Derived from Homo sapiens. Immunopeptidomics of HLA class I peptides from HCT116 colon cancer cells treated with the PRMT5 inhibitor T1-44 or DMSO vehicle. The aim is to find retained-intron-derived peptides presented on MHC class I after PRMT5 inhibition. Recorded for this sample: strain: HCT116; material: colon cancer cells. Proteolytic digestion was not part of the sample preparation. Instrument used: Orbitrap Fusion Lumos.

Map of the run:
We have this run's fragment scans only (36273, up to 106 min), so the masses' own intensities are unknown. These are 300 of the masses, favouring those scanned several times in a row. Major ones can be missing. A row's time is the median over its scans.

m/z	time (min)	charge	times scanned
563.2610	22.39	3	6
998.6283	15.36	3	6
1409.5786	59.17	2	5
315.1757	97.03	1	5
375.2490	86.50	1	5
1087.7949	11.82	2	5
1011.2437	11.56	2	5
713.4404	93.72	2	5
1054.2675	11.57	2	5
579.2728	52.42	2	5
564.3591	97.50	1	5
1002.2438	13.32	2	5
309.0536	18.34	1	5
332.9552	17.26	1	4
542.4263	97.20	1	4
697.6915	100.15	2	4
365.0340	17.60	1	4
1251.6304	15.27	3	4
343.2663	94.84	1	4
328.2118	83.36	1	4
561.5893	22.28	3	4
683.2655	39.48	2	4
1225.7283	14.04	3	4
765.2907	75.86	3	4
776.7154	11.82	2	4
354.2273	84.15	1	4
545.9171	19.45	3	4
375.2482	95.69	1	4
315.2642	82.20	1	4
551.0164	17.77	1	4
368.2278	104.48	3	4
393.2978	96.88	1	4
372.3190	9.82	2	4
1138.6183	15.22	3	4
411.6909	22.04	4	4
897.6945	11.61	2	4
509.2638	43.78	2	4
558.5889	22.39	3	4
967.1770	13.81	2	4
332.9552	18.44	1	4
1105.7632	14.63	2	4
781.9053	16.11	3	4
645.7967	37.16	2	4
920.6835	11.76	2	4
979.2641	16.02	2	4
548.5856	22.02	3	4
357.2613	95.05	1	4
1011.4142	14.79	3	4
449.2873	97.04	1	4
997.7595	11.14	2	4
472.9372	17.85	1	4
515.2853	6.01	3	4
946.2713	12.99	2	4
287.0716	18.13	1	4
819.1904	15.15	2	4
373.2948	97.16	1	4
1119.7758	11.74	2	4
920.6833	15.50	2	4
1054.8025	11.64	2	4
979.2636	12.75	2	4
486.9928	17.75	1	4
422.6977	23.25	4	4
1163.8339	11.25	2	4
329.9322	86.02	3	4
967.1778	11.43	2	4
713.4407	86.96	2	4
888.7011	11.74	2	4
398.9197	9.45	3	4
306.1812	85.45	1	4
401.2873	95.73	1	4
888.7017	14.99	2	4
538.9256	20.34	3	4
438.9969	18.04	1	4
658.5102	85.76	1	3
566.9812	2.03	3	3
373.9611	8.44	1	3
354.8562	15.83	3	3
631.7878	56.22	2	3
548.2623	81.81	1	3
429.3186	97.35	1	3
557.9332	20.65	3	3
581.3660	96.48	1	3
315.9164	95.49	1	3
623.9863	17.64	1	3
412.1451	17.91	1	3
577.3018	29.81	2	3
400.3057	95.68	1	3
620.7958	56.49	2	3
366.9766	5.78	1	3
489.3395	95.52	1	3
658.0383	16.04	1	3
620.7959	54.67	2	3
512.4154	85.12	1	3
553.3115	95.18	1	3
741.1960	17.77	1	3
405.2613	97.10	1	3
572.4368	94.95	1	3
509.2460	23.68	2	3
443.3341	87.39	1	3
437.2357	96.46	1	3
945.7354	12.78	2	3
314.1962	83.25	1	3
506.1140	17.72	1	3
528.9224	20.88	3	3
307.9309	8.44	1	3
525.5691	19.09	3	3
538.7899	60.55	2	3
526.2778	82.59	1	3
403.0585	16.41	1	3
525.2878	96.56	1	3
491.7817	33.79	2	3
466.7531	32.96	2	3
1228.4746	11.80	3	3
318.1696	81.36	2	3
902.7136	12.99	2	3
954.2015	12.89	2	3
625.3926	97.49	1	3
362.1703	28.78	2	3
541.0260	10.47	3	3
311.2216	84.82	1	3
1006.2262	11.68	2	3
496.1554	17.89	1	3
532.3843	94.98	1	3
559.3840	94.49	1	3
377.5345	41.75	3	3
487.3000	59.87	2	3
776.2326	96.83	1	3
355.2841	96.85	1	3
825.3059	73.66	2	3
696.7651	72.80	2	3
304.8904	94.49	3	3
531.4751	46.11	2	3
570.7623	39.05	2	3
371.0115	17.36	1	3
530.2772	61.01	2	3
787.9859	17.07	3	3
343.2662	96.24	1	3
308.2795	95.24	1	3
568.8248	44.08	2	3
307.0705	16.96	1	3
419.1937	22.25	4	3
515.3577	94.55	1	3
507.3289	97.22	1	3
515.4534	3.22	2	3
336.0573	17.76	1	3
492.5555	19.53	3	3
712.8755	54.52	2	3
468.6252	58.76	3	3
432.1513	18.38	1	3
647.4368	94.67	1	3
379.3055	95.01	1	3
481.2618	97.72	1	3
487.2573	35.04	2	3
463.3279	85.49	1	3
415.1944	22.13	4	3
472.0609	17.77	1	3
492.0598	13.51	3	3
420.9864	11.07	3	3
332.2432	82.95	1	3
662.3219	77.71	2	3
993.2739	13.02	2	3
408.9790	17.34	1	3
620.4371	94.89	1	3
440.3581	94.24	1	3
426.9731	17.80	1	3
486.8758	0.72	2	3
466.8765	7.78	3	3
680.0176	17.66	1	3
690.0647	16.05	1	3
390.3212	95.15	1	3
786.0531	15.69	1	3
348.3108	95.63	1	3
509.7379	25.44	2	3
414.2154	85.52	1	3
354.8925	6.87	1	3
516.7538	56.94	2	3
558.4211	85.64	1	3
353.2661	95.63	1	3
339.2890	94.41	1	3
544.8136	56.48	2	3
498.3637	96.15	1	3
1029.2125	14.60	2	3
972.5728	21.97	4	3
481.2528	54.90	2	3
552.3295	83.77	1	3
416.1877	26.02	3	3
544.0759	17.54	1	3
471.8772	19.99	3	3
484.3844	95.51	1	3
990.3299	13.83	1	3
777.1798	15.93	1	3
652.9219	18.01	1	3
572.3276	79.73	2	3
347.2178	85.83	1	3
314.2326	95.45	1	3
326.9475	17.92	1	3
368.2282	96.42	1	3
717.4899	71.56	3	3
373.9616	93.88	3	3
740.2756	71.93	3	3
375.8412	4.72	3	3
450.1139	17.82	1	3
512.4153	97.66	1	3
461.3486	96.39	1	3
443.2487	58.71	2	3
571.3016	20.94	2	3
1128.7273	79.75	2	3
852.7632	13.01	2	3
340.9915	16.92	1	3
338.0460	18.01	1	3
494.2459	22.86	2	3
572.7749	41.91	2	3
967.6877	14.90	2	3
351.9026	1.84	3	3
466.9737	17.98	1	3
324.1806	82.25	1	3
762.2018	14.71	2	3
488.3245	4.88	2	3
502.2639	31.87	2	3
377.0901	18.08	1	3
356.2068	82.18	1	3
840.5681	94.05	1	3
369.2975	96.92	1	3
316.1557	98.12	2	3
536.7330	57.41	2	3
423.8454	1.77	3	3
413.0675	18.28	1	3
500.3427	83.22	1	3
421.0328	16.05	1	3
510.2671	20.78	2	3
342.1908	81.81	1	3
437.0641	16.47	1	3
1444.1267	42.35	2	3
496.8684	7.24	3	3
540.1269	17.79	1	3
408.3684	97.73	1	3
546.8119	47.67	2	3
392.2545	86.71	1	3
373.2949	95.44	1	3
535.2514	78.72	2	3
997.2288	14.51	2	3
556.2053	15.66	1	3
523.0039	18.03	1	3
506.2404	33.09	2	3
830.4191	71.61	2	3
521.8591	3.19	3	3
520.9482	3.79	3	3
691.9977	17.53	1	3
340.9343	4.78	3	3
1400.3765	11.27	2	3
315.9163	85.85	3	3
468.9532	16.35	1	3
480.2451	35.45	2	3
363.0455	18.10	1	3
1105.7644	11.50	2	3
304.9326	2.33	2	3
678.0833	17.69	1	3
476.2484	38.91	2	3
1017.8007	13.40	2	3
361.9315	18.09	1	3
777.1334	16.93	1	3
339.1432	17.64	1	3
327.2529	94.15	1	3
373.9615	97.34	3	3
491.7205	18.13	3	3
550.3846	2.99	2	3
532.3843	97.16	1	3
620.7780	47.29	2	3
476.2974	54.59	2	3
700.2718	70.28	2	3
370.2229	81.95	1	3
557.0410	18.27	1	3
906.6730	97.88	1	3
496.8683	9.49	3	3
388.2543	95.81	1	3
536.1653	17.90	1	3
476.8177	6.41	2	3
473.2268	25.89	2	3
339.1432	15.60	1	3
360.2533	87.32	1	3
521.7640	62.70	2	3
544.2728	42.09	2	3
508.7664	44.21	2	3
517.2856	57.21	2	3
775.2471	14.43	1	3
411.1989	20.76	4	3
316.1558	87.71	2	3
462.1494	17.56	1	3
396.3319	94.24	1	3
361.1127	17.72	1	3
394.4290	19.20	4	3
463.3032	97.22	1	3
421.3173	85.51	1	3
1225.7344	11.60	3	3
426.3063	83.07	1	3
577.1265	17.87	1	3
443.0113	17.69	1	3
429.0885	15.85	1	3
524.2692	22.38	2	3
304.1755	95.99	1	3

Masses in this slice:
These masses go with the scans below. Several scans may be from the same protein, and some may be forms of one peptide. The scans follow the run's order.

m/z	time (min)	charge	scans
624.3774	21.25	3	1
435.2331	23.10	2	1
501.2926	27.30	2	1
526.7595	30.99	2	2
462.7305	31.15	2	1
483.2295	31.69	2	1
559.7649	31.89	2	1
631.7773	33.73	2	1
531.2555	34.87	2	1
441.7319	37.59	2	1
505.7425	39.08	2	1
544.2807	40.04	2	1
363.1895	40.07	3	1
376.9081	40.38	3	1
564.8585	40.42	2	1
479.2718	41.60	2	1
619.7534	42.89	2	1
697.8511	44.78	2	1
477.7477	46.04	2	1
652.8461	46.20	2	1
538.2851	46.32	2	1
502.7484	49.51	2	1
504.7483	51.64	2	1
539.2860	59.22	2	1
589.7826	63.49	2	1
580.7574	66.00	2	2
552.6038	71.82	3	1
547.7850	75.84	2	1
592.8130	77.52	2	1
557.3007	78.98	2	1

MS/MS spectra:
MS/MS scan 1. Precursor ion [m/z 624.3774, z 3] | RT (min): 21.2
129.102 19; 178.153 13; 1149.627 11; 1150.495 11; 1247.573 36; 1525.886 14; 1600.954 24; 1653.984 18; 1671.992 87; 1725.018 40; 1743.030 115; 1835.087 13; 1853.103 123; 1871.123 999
Likeliest peptide: KAAGAGKVTKSAQKAQKAK [probable, 90%]
Protein: Elongation factor 1-alpha 1 (EEF1A1, P68104) (or a close relative)
Ions assigned: y(1)-18 at 129.10; b(16) at 1525.89; y(16) at 1600.95; b(17) at 1653.98; y(17) at 1671.99; b(18) at 1725.02; y(18) at 1743.03; precursor at 1871.12

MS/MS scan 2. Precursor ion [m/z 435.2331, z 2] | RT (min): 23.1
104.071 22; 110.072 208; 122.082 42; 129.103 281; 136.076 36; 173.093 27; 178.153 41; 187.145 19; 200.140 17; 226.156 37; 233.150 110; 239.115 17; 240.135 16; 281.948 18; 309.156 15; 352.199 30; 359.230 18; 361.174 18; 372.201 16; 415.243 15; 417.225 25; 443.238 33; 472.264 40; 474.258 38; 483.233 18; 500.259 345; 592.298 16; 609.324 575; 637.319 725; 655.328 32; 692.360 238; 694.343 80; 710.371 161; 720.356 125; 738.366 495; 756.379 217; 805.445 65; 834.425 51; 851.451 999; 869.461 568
Likeliest peptide: RSQAGHTL [probable, 90%]
Protein: Plakophilin-2 (PKP2, Q99959)
Ions assigned: Imm-H at 110.07; y(2) at 233.15; y(3)-18 at 352.20; b(7)-17(2+) at 361.17; b(3) at 372.20; a(4) at 415.24; b(4) at 443.24; a(5) at 472.26; b(5)-17 at 483.23; b(5) at 500.26; a(6) at 609.32; b(6) at 637.32; a(7) at 710.37; b(7)-18 at 720.36; b(7) at 738.37; precursor at 869.46

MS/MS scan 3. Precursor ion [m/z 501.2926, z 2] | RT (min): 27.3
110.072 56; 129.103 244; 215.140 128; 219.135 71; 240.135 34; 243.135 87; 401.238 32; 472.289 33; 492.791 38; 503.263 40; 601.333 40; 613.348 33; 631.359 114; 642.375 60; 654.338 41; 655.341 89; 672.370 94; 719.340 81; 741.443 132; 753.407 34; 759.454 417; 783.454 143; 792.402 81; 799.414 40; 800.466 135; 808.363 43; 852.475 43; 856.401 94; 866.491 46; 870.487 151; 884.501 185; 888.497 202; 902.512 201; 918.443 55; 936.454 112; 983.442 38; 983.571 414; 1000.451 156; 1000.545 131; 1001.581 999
Likeliest peptide: LEKKFHTV [confident, 99%]
Protein: Heterogeneous nuclear ribonucleoprotein A/B (HNRNPAB, Q99729)
Ions assigned: Imm-H at 110.07; a(2) at 215.14; y(2) at 219.14; b(2) at 243.14; y(4) at 503.26; y(5)-18 at 613.35; y(5) at 631.36; y(6)-18 at 741.44; y(6) at 759.45; b(6) at 783.45; b(7)-18 at 866.49; y(7)-18 at 870.49; b(7) at 884.50; y(7) at 888.50; precursor at 1001.58

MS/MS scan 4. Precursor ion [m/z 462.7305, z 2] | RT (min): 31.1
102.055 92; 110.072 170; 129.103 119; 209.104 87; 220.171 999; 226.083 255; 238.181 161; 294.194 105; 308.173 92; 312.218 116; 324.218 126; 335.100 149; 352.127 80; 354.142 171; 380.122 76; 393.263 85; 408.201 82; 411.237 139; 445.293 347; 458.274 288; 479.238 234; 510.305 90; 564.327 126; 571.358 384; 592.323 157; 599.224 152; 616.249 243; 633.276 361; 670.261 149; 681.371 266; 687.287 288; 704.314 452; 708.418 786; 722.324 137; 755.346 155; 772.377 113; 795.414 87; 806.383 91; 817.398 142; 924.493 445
Likeliest peptide: ENGNVHAIA [confident, 99%]
Protein: Amphiregulin (AREG, P15514)
Ions assigned: a(1) at 102.06; Imm-H at 110.07; b(2)-18 at 226.08; internal VHA at 308.17; internal GNVH at 408.20; y(4) at 411.24; y(5) at 510.31; b(6)-18 at 633.28; y(7) at 681.37; b(7)-18 at 704.31; b(7) at 722.32; y(8) at 795.41; b(8)-18 at 817.40

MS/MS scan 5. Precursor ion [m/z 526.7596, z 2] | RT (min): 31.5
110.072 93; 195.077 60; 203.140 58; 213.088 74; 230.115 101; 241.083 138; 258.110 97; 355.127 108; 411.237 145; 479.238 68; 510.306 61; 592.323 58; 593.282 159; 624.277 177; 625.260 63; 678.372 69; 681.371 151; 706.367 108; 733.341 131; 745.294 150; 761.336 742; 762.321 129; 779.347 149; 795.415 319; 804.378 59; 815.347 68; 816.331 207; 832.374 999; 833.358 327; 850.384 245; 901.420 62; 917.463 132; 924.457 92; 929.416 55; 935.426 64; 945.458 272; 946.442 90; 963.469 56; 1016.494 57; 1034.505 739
Relative to scan 4, this peptide measures about 128.06 Da heavier. The peaks in common include that scan's y(4), y(5), y(7) and y(8). Moved by the same mass: that scan's b(7) to 850.38 (b(8) here).
Likeliest peptide: QENGNVHAIA [confident, 99%]
Protein: Amphiregulin (AREG, P15514)
Ions assigned: Imm-H at 110.07; y(2) at 203.14; a(2) at 230.12; b(2)-17 at 241.08; b(2) at 258.11; b(3)-17 at 355.13; y(4) at 411.24; y(5) at 510.31; b(6)-18 at 624.28; b(6)-17 at 625.26; y(7) at 681.37; b(7)-18 at 761.34; b(7)-17 at 762.32; b(7) at 779.35; y(8) at 795.42; b(8)-18 at 832.37; b(8)-17 at 833.36; b(8) at 850.38; y(9) at 924.46; b(9)-18 at 945.46; b(9)-17 at 946.44; b(9) at 963.47

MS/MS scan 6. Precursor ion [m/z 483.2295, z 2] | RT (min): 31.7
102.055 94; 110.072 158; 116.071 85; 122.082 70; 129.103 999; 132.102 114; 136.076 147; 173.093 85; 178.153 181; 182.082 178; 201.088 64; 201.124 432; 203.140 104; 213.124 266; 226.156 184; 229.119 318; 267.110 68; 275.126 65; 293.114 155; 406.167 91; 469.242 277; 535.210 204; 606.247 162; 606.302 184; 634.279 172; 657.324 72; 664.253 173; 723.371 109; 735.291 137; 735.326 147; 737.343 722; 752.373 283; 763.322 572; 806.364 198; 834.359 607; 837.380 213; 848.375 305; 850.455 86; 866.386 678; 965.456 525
Likeliest peptide: VEMHHEAL [confident, 99%]
Protein: Elongation factor 1-alpha 1 (EEF1A1, P68104) (or a close relative)
Ions assigned: Imm-E at 102.06; Imm-H at 110.07; y(1) at 132.10; internal EA-28 at 173.09; internal EA at 201.09; a(2) at 201.12; y(2) at 203.14; b(2) at 229.12; internal HE at 267.11; internal HH at 275.13; internal MHH at 406.17; y(4) at 469.24; internal EMHH at 535.21; y(5) at 606.30; b(5) at 634.28; a(6) at 735.33; y(6) at 737.34; b(6) at 763.32; a(7) at 806.36; b(7) at 834.36; y(7)-18 at 848.38; y(7) at 866.39; precursor at 965.46

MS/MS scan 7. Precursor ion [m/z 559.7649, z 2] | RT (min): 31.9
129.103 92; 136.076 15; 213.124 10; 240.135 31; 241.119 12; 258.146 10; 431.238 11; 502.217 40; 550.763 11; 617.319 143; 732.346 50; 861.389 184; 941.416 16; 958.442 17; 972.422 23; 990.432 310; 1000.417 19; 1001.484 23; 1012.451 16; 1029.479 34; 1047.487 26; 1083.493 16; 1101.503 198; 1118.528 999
Likeliest peptide: KEEDWRNAA [confident, 99%]
Protein: COP9 signalosome complex subunit 4 (COPS4, Q9BT78)
Ions assigned: b(2)-18 at 240.14; b(2)-17 at 241.12; b(2) at 258.15; y(4) at 431.24; b(4) at 502.22; precursor-18(2+) at 550.76; y(5) at 617.32; y(6) at 732.35; y(7) at 861.39; b(7)-17 at 941.42; b(7) at 958.44; y(8)-18 at 972.42; y(8) at 990.43; a(8) at 1001.48; b(8)-17 at 1012.45; b(8) at 1029.48; precursor at 1118.53

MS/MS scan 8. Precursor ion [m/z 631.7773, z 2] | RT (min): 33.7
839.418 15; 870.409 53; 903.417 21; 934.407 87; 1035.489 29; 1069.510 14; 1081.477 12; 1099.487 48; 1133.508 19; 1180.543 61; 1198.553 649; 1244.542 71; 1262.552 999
Likeliest peptide: ETERRM[Oxidation]DFY [probable, 90%]
Protein: Maturin (MTURN, Q8N3F0)
Ions assigned: y(6)-64 at 839.42; b(7)-64 at 870.41; y(6) at 903.42; b(7) at 934.41; y(8)-64 at 1069.51; b(8) at 1081.48; y(8) at 1133.51; precursor at 1262.55

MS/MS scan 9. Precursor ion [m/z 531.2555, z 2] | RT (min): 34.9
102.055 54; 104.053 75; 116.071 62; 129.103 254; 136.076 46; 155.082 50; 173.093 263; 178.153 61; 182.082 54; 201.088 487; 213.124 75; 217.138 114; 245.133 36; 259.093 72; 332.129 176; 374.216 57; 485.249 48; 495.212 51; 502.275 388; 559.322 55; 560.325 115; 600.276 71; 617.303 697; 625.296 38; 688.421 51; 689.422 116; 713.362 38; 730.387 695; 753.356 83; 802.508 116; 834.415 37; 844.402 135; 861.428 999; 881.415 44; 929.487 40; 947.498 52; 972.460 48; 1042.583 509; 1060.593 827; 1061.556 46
Likeliest peptide: AEMLDQRQA [confident, 99%]
Protein: E3 ubiquitin-protein ligase BRE1A (RNF20, Q5VTR2)
Ions assigned: Imm-E at 102.06; Imm-M at 104.05; a(2) at 173.09; b(2) at 201.09; internal ML-28 at 217.14; internal ML at 245.13; b(3) at 332.13; y(3) at 374.22; y(4)-17 at 485.25; y(4) at 502.28; y(5)-17 at 600.28; y(5) at 617.30; y(6)-17 at 713.36; y(6) at 730.39; b(7) at 844.40; y(7) at 861.43; b(8) at 972.46

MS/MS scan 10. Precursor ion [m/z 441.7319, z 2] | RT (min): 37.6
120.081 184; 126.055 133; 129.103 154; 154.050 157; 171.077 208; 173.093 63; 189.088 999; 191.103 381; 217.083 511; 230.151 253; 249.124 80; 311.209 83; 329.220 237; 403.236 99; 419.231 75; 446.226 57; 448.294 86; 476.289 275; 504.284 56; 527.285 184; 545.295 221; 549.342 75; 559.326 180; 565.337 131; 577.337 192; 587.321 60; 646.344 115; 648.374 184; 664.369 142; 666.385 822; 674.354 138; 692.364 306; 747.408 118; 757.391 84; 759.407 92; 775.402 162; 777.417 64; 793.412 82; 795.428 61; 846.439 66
Likeliest peptide: SETKVFTA [confident, 99%]
Protein: Ubiquitin-associated protein 2 (UBAP2, Q5T6F2)
Ions assigned: Imm-F at 120.08; y(2)-18 at 173.09; a(2) at 189.09; y(2) at 191.10; b(2) at 217.08; internal TK at 230.15; internal FT at 249.12; internal TKV-18 at 311.21; internal TKV at 329.22; y(4)-18 at 419.23; b(4) at 446.23; internal TKVF at 476.29; b(5)-18 at 527.29; b(5) at 545.30; y(5) at 565.34; y(6)-18 at 648.37; a(6) at 664.37; y(6) at 666.39; b(6)-18 at 674.35; b(6) at 692.36; b(7)-18 at 775.40; y(7)-18 at 777.42; b(7) at 793.41; y(7) at 795.43

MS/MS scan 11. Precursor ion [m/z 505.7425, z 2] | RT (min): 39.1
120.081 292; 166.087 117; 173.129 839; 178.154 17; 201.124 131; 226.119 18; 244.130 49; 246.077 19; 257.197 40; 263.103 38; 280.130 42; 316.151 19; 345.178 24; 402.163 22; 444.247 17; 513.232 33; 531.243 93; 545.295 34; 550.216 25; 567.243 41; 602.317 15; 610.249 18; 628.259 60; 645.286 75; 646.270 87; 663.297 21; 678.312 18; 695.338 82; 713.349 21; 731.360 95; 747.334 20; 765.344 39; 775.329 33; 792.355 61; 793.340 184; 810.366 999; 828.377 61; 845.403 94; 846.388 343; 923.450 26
Likeliest peptide: SIDKTGENF [confident, 99%]
Protein: Small ribosomal subunit protein eS4, X isoform (RPS4X, P62701)
Ions assigned: Imm-F at 120.08; y(1) at 166.09; a(2) at 173.13; b(2) at 201.12; internal DK at 244.13; y(2)-17 at 263.10; y(2) at 280.13; b(3) at 316.15; internal DKT at 345.18; internal TGEN at 402.16; b(4) at 444.25; b(5) at 545.30; y(5)-17 at 550.22; y(5) at 567.24; b(6) at 602.32; y(6)-17 at 678.31; y(6) at 695.34; b(7)-18 at 713.35; b(7) at 731.36; y(7)-18 at 792.36; y(7)-17 at 793.34; y(7) at 810.37; b(8)-17 at 828.38; b(8) at 845.40; y(8) at 923.45

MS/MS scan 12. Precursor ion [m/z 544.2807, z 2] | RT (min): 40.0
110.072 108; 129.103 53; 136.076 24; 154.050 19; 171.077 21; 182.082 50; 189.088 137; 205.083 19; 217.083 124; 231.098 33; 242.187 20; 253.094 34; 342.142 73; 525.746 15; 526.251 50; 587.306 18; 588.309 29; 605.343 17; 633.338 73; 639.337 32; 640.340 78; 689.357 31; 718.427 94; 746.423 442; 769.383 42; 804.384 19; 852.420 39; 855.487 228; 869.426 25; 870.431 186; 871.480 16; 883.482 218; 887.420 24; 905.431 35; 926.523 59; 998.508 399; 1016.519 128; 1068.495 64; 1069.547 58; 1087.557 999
Likeliest peptide: SERIFLHDA [confident, 99%]
Protein: Trinucleotide repeat-containing gene 18 protein (TNRC18, O15417)
Ions assigned: Imm-H at 110.07; a(2) at 189.09; y(2) at 205.08; b(2) at 217.08; y(3) at 342.14; a(5) at 605.34; b(5) at 633.34; a(6) at 718.43; b(6) at 746.42; a(7) at 855.49; y(7) at 871.48; b(7) at 883.48; b(8) at 998.51; precursor at 1087.56

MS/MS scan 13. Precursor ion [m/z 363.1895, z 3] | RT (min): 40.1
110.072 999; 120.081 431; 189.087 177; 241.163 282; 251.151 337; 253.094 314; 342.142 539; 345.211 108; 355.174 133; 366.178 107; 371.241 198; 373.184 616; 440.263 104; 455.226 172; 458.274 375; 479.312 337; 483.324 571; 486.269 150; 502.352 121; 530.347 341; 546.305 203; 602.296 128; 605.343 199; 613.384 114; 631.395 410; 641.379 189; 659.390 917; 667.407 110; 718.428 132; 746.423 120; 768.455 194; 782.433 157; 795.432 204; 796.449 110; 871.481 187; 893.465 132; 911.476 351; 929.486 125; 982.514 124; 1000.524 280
The same neutral mass as scan 12, in a different charge state and at about the same time. The peaks in common include scan 12's b(6), y(3) and y(7).
Likeliest peptide: SERIFLHDA [confident, 99%]
Protein: Trinucleotide repeat-containing gene 18 protein (TNRC18, O15417)
Ions assigned: Imm-H at 110.07; Imm-F at 120.08; a(2) at 189.09; y(3) at 342.14; b(3)-18 at 355.17; internal LHD at 366.18; b(3) at 373.18; y(4) at 455.23; a(4) at 458.27; b(4) at 486.27; internal RIFL at 530.35; internal ERIF at 546.31; y(5) at 602.30; a(6) at 718.43; b(6) at 746.42; y(7) at 871.48; y(8)-18 at 982.51; y(8) at 1000.52

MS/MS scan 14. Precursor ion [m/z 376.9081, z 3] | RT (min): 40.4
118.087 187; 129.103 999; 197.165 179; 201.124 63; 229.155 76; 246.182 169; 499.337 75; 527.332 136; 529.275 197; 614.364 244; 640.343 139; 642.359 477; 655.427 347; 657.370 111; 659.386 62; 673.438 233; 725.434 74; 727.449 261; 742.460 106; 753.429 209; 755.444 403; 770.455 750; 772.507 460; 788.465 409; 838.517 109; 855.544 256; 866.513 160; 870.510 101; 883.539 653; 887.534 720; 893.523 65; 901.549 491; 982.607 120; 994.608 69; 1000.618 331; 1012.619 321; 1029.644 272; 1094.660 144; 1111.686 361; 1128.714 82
Likeliest peptide: KLDGSRLIKV [confident, 99%]
Protein: Small ribosomal subunit protein eS7 (RPS7, P62081)
Ions assigned: y(1) at 118.09; y(2)-17 at 229.16; y(2) at 246.18; b(6)-17 at 640.34; b(6) at 657.37; a(7) at 742.46; b(7)-17 at 753.43; b(7) at 770.46; y(7) at 772.51; a(8) at 855.54; b(8)-17 at 866.51; y(8)-17 at 870.51; b(8) at 883.54; y(8) at 887.53; y(9)-18 at 982.61; b(9)-17 at 994.61; y(9) at 1000.62; precursor at 1128.71

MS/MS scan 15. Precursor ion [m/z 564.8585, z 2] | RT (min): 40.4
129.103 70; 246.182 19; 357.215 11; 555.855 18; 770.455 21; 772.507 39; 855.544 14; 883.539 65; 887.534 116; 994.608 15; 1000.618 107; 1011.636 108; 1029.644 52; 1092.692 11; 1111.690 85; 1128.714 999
Same neutral mass as scan 14, in a different charge state and at about the same time. Shared peaks include that scan's b(7), b(8), y(2), y(7), y(8) and y(9).
Likeliest peptide: KLDGSRLIKV [confident, 99%]
Protein: Small ribosomal subunit protein eS7 (RPS7, P62081)
Ions assigned: y(2) at 246.18; b(3) at 357.22; precursor-18(2+) at 555.86; b(7) at 770.46; y(7) at 772.51; a(8) at 855.54; b(8) at 883.54; y(8) at 887.53; b(9)-17 at 994.61; y(9) at 1000.62; b(9) at 1011.64; precursor at 1128.71

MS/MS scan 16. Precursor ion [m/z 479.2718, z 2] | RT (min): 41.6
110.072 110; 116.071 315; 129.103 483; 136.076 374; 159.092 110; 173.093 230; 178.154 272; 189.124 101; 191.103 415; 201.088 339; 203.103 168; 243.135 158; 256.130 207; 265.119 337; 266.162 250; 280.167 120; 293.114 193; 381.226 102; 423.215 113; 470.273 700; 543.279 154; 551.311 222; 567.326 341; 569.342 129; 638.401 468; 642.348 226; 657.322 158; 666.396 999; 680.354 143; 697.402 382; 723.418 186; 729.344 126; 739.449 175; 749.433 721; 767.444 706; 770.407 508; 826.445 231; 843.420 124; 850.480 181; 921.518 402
Likeliest peptide: IERAVQEL [possible, 45%]; alternatively VDRVVQEI [possible, 40%]; alternatively EARLVQEL [unlikely, 5%]
Another sequence also explains some of the peaks.
Protein: CCR4-NOT transcription complex subunit 1 (CNOT1, A5YKK6), if the peptide is right
Ions assigned, taking the likeliest candidate: b(2) at 243.14; b(3)-18 at 381.23; b(4) at 470.27; b(5) at 569.34; b(6) at 697.40; b(7) at 826.45

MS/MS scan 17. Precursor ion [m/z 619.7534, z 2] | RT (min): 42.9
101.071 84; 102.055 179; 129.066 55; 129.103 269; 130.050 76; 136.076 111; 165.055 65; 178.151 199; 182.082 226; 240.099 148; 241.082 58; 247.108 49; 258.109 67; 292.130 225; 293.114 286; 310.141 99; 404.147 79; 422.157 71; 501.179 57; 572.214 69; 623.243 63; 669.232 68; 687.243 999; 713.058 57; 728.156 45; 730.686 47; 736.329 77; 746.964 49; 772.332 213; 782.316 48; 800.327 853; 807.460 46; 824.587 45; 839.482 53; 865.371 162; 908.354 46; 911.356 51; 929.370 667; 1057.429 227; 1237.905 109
Likeliest peptide: HTDM[Oxidation]ADIEQY [confident, 99%]
Protein: N-acetylaspartate synthetase (NAT8L, Q8N9F0)
Ions assigned: Imm-Q at 101.07; Imm-E at 102.06; Imm-Y at 136.08; y(1) at 182.08; internal EQ-18 at 240.10; internal EQ at 258.11; y(2)-18 at 292.13; y(2)-17 at 293.11; y(2) at 310.14; y(3)-17 at 422.16; b(4) at 501.18; b(5) at 572.21; b(6)-64 at 623.24; b(6)-18 at 669.23; b(6) at 687.24; b(7)-64 at 736.33; a(7) at 772.33; b(7)-18 at 782.32; b(7) at 800.33; b(8)-64 at 865.37; b(8)-18 at 911.36; b(8) at 929.37; b(9) at 1057.43

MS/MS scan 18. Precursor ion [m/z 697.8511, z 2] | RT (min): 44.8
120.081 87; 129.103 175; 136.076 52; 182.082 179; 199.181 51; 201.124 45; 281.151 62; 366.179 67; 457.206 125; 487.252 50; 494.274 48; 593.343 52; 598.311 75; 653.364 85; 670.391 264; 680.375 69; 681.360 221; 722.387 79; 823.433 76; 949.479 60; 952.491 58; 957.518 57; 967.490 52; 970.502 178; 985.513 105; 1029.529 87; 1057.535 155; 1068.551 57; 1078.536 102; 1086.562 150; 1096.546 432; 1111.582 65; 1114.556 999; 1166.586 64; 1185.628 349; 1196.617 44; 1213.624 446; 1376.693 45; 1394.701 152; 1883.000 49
Likeliest peptide: VEHKVETFSGVY [confident, 99%]
Protein: Small ribosomal subunit protein eS7 (RPS7, P62081)
Ions assigned: Imm-F at 120.08; Imm-Y at 136.08; y(1) at 182.08; a(2) at 201.12; y(2) at 281.15; b(3) at 366.18; b(4) at 494.27; b(5) at 593.34; b(11)-18(2+) at 598.31; b(6) at 722.39; b(7) at 823.43; b(8)-18 at 952.49; b(8) at 970.50; y(9) at 1029.53; b(9) at 1057.54; a(10) at 1086.56; b(10)-18 at 1096.55; b(10) at 1114.56; y(10) at 1166.59; a(11) at 1185.63; b(11) at 1213.62; precursor at 1394.70

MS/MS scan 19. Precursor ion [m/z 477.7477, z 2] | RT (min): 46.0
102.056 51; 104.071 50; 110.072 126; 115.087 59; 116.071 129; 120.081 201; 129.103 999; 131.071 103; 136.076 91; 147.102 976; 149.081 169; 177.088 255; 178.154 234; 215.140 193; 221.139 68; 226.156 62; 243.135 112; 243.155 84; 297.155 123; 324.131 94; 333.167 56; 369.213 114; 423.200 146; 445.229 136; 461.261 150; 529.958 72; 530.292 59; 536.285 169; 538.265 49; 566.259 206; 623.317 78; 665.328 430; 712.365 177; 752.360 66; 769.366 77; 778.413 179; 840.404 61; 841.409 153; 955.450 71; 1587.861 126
Likeliest peptide: LEADHVISA [confident, 99%]
Protein: Protoporphyrinogen oxidase (PPOX, P50336)
Ions assigned: Imm-E at 102.06; Imm-H at 110.07; y(2) at 177.09; a(2) at 215.14; b(2) at 243.14; internal ADH at 324.13; b(6)(2+) at 333.17; internal ADHV at 423.20; a(5) at 538.27; b(5) at 566.26; y(6)-18 at 623.32; b(6) at 665.33; y(7) at 712.37; b(7) at 778.41; y(8) at 841.41

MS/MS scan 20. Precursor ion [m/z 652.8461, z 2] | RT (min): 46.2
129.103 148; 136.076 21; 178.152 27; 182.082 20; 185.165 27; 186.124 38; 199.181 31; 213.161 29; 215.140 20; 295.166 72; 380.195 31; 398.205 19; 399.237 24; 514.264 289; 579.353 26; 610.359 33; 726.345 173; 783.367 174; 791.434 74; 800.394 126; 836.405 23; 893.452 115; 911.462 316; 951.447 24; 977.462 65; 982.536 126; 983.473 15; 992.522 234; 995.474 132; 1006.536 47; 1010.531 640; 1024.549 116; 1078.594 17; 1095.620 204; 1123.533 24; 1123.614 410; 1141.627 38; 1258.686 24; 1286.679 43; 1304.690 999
Likeliest peptide: RLEDPDGKVLY [confident, 99%]
Protein: Transmembrane emp24 domain-containing protein 7 (TMED7, Q9Y3B3)
Ions assigned: Imm-Y at 136.08; y(1) at 182.08; internal VL-28 at 185.17; internal GK at 186.12; internal VL at 213.16; y(2) at 295.17; internal PDGK at 398.21; b(3) at 399.24; b(4) at 514.26; y(5) at 579.35; internal PDGKVL at 610.36; b(6) at 726.35; b(7) at 783.37; y(7) at 791.43; b(8)-18 at 893.45; b(8) at 911.46; a(9) at 982.54; b(9)-18 at 992.52; b(9) at 1010.53; a(10) at 1095.62; b(10) at 1123.61; precursor at 1304.69

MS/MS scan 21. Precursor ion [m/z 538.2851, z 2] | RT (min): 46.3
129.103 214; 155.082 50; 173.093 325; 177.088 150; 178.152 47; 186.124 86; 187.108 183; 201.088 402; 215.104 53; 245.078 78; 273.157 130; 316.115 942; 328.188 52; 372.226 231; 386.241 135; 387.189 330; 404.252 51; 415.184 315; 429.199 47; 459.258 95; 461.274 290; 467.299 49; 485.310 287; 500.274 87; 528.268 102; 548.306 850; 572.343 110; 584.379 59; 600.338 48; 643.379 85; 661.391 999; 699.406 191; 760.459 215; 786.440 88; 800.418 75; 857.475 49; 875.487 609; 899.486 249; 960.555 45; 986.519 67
Likeliest peptide: AEDVLSGKVSA [confident, 99%]
Protein: Eukaryotic translation initiation factor 3 subunit F (EIF3F, O00303)
Ions assigned: a(2) at 173.09; y(2) at 177.09; internal GK at 186.12; internal VS at 187.11; b(2) at 201.09; internal DV at 215.10; internal ED at 245.08; internal SGK at 273.16; b(3) at 316.12; internal DVL at 328.19; internal SGKV at 372.23; y(4)-18 at 386.24; a(4) at 387.19; y(4) at 404.25; b(4) at 415.18; y(5) at 461.27; a(5) at 500.27; b(5) at 528.27; y(6) at 548.31; y(7)-18 at 643.38; y(7) at 661.39; y(8) at 760.46; b(8) at 800.42; y(9)-18 at 857.48; y(9) at 875.49; b(9) at 899.49; b(10) at 986.52

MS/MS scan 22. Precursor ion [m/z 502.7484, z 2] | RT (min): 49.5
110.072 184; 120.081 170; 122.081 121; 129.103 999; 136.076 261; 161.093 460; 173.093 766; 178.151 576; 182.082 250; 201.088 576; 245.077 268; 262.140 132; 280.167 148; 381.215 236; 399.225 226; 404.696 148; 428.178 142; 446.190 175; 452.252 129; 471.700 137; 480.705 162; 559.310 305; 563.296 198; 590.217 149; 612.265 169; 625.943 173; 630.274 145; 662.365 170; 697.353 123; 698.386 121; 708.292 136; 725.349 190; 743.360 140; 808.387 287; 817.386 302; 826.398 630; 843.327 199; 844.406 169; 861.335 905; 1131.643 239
Likeliest peptide: AESGTPSLTAA [probable, 95%]
Protein: Cullin-9 (CUL9, Q8IWT3)
Ions assigned: y(2) at 161.09; a(2) at 173.09; b(2) at 201.09; y(3) at 262.14; internal TPSL at 399.23; b(5)-18 at 428.18; b(5) at 446.19; y(6) at 559.31; b(7)-18 at 612.27; b(7) at 630.27; b(8)-18 at 725.35; b(8) at 743.36; b(9)-18 at 826.40; b(9) at 844.41

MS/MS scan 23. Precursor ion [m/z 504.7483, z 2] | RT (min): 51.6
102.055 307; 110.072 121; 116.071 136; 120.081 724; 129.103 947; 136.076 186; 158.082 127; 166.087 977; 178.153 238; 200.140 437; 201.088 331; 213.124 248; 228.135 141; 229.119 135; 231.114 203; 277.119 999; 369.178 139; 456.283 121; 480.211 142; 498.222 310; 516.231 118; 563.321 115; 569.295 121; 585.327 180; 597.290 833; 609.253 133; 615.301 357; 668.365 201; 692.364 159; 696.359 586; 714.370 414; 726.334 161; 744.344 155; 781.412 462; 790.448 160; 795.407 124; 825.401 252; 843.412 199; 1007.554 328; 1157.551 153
Likeliest peptide: EEKEVVEF [confident, 98%]
Protein: Envoplakin (EVPL, Q92817)
Ions assigned: a(1) at 102.06; Imm-F at 120.08; y(1) at 166.09; internal EV at 229.12; y(2)-18 at 277.12; b(3)-18 at 369.18; internal KEVV at 456.28; b(4)-18 at 498.22; b(4) at 516.23; b(5)-18 at 597.29; b(5) at 615.30; b(6)-18 at 696.36; b(6) at 714.37; b(7)-18 at 825.40; b(7) at 843.41

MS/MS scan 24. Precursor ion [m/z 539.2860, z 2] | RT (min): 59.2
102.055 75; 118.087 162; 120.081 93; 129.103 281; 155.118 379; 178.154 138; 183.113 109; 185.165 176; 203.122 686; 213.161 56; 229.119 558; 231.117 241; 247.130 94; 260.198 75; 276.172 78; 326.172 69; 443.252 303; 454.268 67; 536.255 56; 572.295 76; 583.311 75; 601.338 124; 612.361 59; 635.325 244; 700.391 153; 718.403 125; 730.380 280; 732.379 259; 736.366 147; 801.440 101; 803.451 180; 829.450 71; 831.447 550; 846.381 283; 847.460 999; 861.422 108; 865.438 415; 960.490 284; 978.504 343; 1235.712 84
Likeliest peptide: VMFKEPVEV [confident, 99%]
Protein: BTB/POZ domain-containing protein 2 (BTBD2, Q9BX70)
Ions assigned: Imm-E at 102.06; y(1) at 118.09; Imm-F at 120.08; a(2) at 203.12; y(2)-18 at 229.12; b(2) at 231.12; y(2) at 247.13; internal FK at 276.17; internal EPV at 326.17; y(4) at 443.25; internal KEPV at 454.27; internal MFKE at 536.26; y(5) at 572.30; b(5) at 635.33; y(6) at 700.39; b(6) at 732.38; a(7) at 803.45; y(7)-18 at 829.45; b(7) at 831.45; y(7) at 847.46; b(8) at 960.49; y(8) at 978.50

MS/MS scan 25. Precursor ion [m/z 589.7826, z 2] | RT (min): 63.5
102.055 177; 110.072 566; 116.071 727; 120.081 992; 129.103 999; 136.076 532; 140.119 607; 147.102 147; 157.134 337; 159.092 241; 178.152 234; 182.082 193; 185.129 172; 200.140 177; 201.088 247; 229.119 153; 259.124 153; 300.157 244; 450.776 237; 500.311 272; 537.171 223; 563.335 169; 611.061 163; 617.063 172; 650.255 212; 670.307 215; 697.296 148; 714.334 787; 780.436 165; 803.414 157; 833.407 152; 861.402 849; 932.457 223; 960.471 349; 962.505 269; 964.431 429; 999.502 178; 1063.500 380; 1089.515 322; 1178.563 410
Likeliest peptide: MEM[Oxidation]EIKWVP [possible, 60%]; alternatively M[Oxidation]EMEIKWVP [unlikely, 35%]
These differ only in where the modification sits.
Protein: ESF1 homolog (ESF1, Q9H501)
Ions assigned, taking the likeliest candidate: Imm-E at 102.06; y(1) at 116.07; Imm-W at 159.09; b(4) at 537.17; b(5) at 650.26; b(7) at 964.43; b(8)-64 at 999.50; b(8) at 1063.50; precursor at 1178.56

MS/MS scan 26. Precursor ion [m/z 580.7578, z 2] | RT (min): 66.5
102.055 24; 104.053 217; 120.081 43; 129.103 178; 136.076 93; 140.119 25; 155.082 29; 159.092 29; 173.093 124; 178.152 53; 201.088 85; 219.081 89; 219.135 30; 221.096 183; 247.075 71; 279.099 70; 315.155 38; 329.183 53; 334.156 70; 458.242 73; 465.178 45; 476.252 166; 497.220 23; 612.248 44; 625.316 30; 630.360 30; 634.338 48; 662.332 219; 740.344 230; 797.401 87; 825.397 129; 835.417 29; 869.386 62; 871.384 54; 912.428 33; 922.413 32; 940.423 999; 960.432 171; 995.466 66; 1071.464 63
Likeliest peptide: AEKFWYDMA [confident, 99%]
Protein: Microtubule-actin cross-linking factor 1, isoforms 1/2/3/4/5 (MACF1, Q9UPN3)
Ions assigned: Imm-E at 102.06; Imm-M at 104.05; Imm-F at 120.08; Imm-Y at 136.08; Imm-W at 159.09; a(2) at 173.09; b(2) at 201.09; internal DM-28 at 219.08; y(2) at 221.10; internal DM at 247.08; internal YD at 279.10; b(3) at 329.18; internal FW at 334.16; b(4)-18 at 458.24; internal WYD at 465.18; b(4) at 476.25; internal FWY at 497.22; internal FWYD at 612.25; internal KFWY at 625.32; a(5) at 634.34; b(5) at 662.33; a(6) at 797.40; b(6) at 825.40; a(7) at 912.43; b(7)-18 at 922.41; b(7) at 940.42; y(7) at 960.43; b(8) at 1071.46

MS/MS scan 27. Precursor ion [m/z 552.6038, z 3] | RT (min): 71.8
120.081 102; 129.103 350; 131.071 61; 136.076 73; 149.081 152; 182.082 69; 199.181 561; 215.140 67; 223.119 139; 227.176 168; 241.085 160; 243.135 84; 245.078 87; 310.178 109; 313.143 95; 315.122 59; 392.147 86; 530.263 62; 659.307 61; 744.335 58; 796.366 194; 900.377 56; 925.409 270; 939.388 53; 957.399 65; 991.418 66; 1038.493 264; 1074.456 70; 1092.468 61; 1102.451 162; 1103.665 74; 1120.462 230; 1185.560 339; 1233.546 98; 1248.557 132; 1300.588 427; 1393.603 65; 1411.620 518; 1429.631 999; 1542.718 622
Likeliest peptide: LLEDFLEHEGYKY [confident, 99%]
Protein: Chromodomain-helicase-DNA-binding protein 4 (CHD4, Q14839)
Ions assigned: Imm-F at 120.08; Imm-Y at 136.08; y(1) at 182.08; a(2) at 199.18; internal LE-28 at 215.14; b(2) at 227.18; internal LE at 243.14; internal ED at 245.08; y(2) at 310.18; internal EDF at 392.15; y(4) at 530.26; y(5) at 659.31; y(6) at 796.37; y(7) at 925.41; y(8) at 1038.49; y(9) at 1185.56; y(10) at 1300.59; y(11)-18 at 1411.62; y(11) at 1429.63; y(12) at 1542.72

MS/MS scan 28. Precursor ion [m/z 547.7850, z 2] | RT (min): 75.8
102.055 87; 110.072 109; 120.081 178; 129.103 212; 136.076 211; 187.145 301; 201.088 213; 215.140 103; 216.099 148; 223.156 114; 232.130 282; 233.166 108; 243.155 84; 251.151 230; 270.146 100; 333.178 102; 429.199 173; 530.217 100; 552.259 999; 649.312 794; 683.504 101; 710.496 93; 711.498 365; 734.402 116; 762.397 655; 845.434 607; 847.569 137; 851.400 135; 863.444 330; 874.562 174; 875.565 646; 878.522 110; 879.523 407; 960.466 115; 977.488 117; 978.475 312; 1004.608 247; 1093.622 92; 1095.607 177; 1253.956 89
Likeliest peptide: HIWDPLTNV [confident, 99%]
Protein: Kelch-like protein 23 (KLHL23, Q8NBE8)
Ions assigned: Imm-H at 110.07; internal LT-28 at 187.15; internal LT at 215.14; internal TN at 216.10; a(2) at 223.16; y(2) at 232.13; b(2) at 251.15; y(3) at 333.18; b(4) at 552.26; b(5) at 649.31; a(6) at 734.40; b(6) at 762.40; b(7)-18 at 845.43; b(7) at 863.44; b(8)-17 at 960.47; b(8) at 977.49

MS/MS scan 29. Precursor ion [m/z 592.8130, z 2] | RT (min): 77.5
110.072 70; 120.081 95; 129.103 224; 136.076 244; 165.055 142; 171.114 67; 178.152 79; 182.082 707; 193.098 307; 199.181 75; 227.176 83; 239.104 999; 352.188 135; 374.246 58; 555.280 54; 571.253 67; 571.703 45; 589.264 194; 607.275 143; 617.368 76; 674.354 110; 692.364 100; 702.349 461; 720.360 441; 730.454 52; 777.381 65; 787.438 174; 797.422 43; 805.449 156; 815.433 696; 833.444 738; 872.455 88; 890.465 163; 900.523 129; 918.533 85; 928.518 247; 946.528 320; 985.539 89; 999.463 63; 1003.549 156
Likeliest peptide: ESDKFILLGY [confident, 99%]
Protein: DnaJ homolog subfamily C member 16 (DNAJC16, Q9Y2G8)
Ions assigned: Imm-F at 120.08; Imm-Y at 136.08; internal LG at 171.11; y(1) at 182.08; internal IL-28 at 199.18; internal IL at 227.18; y(2) at 239.10; y(3) at 352.19; internal FIL at 374.25; b(5)-18 at 589.26; b(5) at 607.28; a(6) at 692.36; b(6)-18 at 702.35; b(6) at 720.36; a(7) at 805.45; b(7)-18 at 815.43; b(7) at 833.44; a(8) at 918.53; b(8)-18 at 928.52; b(8) at 946.53; b(9)-18 at 985.54; b(9) at 1003.55

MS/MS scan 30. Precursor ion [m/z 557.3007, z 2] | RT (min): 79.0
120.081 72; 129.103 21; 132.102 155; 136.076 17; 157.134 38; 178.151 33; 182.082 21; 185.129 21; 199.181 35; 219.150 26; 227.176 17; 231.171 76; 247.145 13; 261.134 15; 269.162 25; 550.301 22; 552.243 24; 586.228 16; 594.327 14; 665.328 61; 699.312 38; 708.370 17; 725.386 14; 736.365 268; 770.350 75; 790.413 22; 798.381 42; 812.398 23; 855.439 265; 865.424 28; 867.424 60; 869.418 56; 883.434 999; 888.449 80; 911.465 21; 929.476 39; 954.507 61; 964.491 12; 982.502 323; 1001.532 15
Likeliest peptide: ALLDHDAFVL [confident, 99%]
Protein: Serine/threonine-protein phosphatase 6 regulatory ankyrin repeat subunit C (ANKRD52, Q8NB46)
Ions assigned: Imm-F at 120.08; y(1) at 132.10; a(2) at 157.13; b(2) at 185.13; internal LL-28 at 199.18; internal FV-28 at 219.15; internal LL at 227.18; y(2) at 231.17; internal FV at 247.15; b(5) at 550.30; b(6) at 665.33; a(7) at 708.37; b(7) at 736.37; y(7)-18 at 798.38; a(8) at 855.44; b(8)-18 at 865.42; b(8) at 883.43; y(8)-18 at 911.47; y(8) at 929.48; a(9) at 954.51; b(9)-18 at 964.49; b(9) at 982.50

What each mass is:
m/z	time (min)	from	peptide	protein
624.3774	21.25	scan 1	KAAGAGKVTKSAQKAQKAK	EEF1A1 (or a close relative)
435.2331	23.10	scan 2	RSQAGHTL	PKP2
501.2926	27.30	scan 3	LEKKFHTV	HNRNPAB
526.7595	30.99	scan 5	QENGNVHAIA	AREG
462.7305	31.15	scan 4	ENGNVHAIA	AREG
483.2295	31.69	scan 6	VEMHHEAL	EEF1A1 (or a close relative)
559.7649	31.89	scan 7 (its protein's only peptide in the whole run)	KEEDWRNAA	COPS4 (rests on one peptide)
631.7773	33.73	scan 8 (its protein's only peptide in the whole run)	ETERRM[Oxidation]DFY	MTURN (rests on one peptide)
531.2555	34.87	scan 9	AEMLDQRQA	RNF20
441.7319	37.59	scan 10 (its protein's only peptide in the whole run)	SETKVFTA	UBAP2 (rests on one peptide)
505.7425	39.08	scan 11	SIDKTGENF	RPS4X
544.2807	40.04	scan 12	SERIFLHDA	TNRC18
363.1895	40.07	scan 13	SERIFLHDA	TNRC18
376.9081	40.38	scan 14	KLDGSRLIKV	RPS7
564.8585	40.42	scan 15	KLDGSRLIKV	RPS7
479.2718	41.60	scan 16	IERAVQEL (only a guess)	CNOT1, if the peptide is right
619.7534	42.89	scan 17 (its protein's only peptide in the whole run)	HTDM[Oxidation]ADIEQY	NAT8L (rests on one peptide)
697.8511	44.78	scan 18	VEHKVETFSGVY	RPS7
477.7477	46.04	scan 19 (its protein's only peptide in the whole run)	LEADHVISA	PPOX (rests on one peptide)
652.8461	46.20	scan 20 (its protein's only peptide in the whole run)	RLEDPDGKVLY	TMED7 (rests on one peptide)
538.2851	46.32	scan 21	AEDVLSGKVSA	EIF3F
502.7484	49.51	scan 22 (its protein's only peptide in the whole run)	AESGTPSLTAA	CUL9 (rests on one peptide)
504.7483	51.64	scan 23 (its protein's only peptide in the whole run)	EEKEVVEF	EVPL (rests on one peptide)
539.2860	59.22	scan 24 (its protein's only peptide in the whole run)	VMFKEPVEV	BTBD2 (rests on one peptide)
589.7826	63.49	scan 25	MEM[Oxidation]EIKWVP (site uncertain)	ESF1
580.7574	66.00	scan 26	AEKFWYDMA	MACF1
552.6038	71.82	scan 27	LLEDFLEHEGYKY	CHD4
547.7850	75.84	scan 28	HIWDPLTNV	KLHL23
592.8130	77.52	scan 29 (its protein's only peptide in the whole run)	ESDKFILLGY	DNAJC16 (rests on one peptide)
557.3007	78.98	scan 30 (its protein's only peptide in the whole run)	ALLDHDAFVL	ANKRD52 (rests on one peptide)

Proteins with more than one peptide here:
- Scans 1 and 6: 2 peptides of Elongation factor 1-alpha 1 (EEF1A1, P68104). These scans cover residues 292-299 and 444-462 of its 462 residues. Each could also come from a close relative.
- Scans 4 and 5: 2 peptides of Amphiregulin (AREG, P15514). These scans cover residues 243-252 of its 252 residues.
- Scans 14, 15 and 18: 2 peptides of Small ribosomal subunit protein eS7 (RPS7, P62081). These scans cover residues 147-156 and 166-177 of its 194 residues.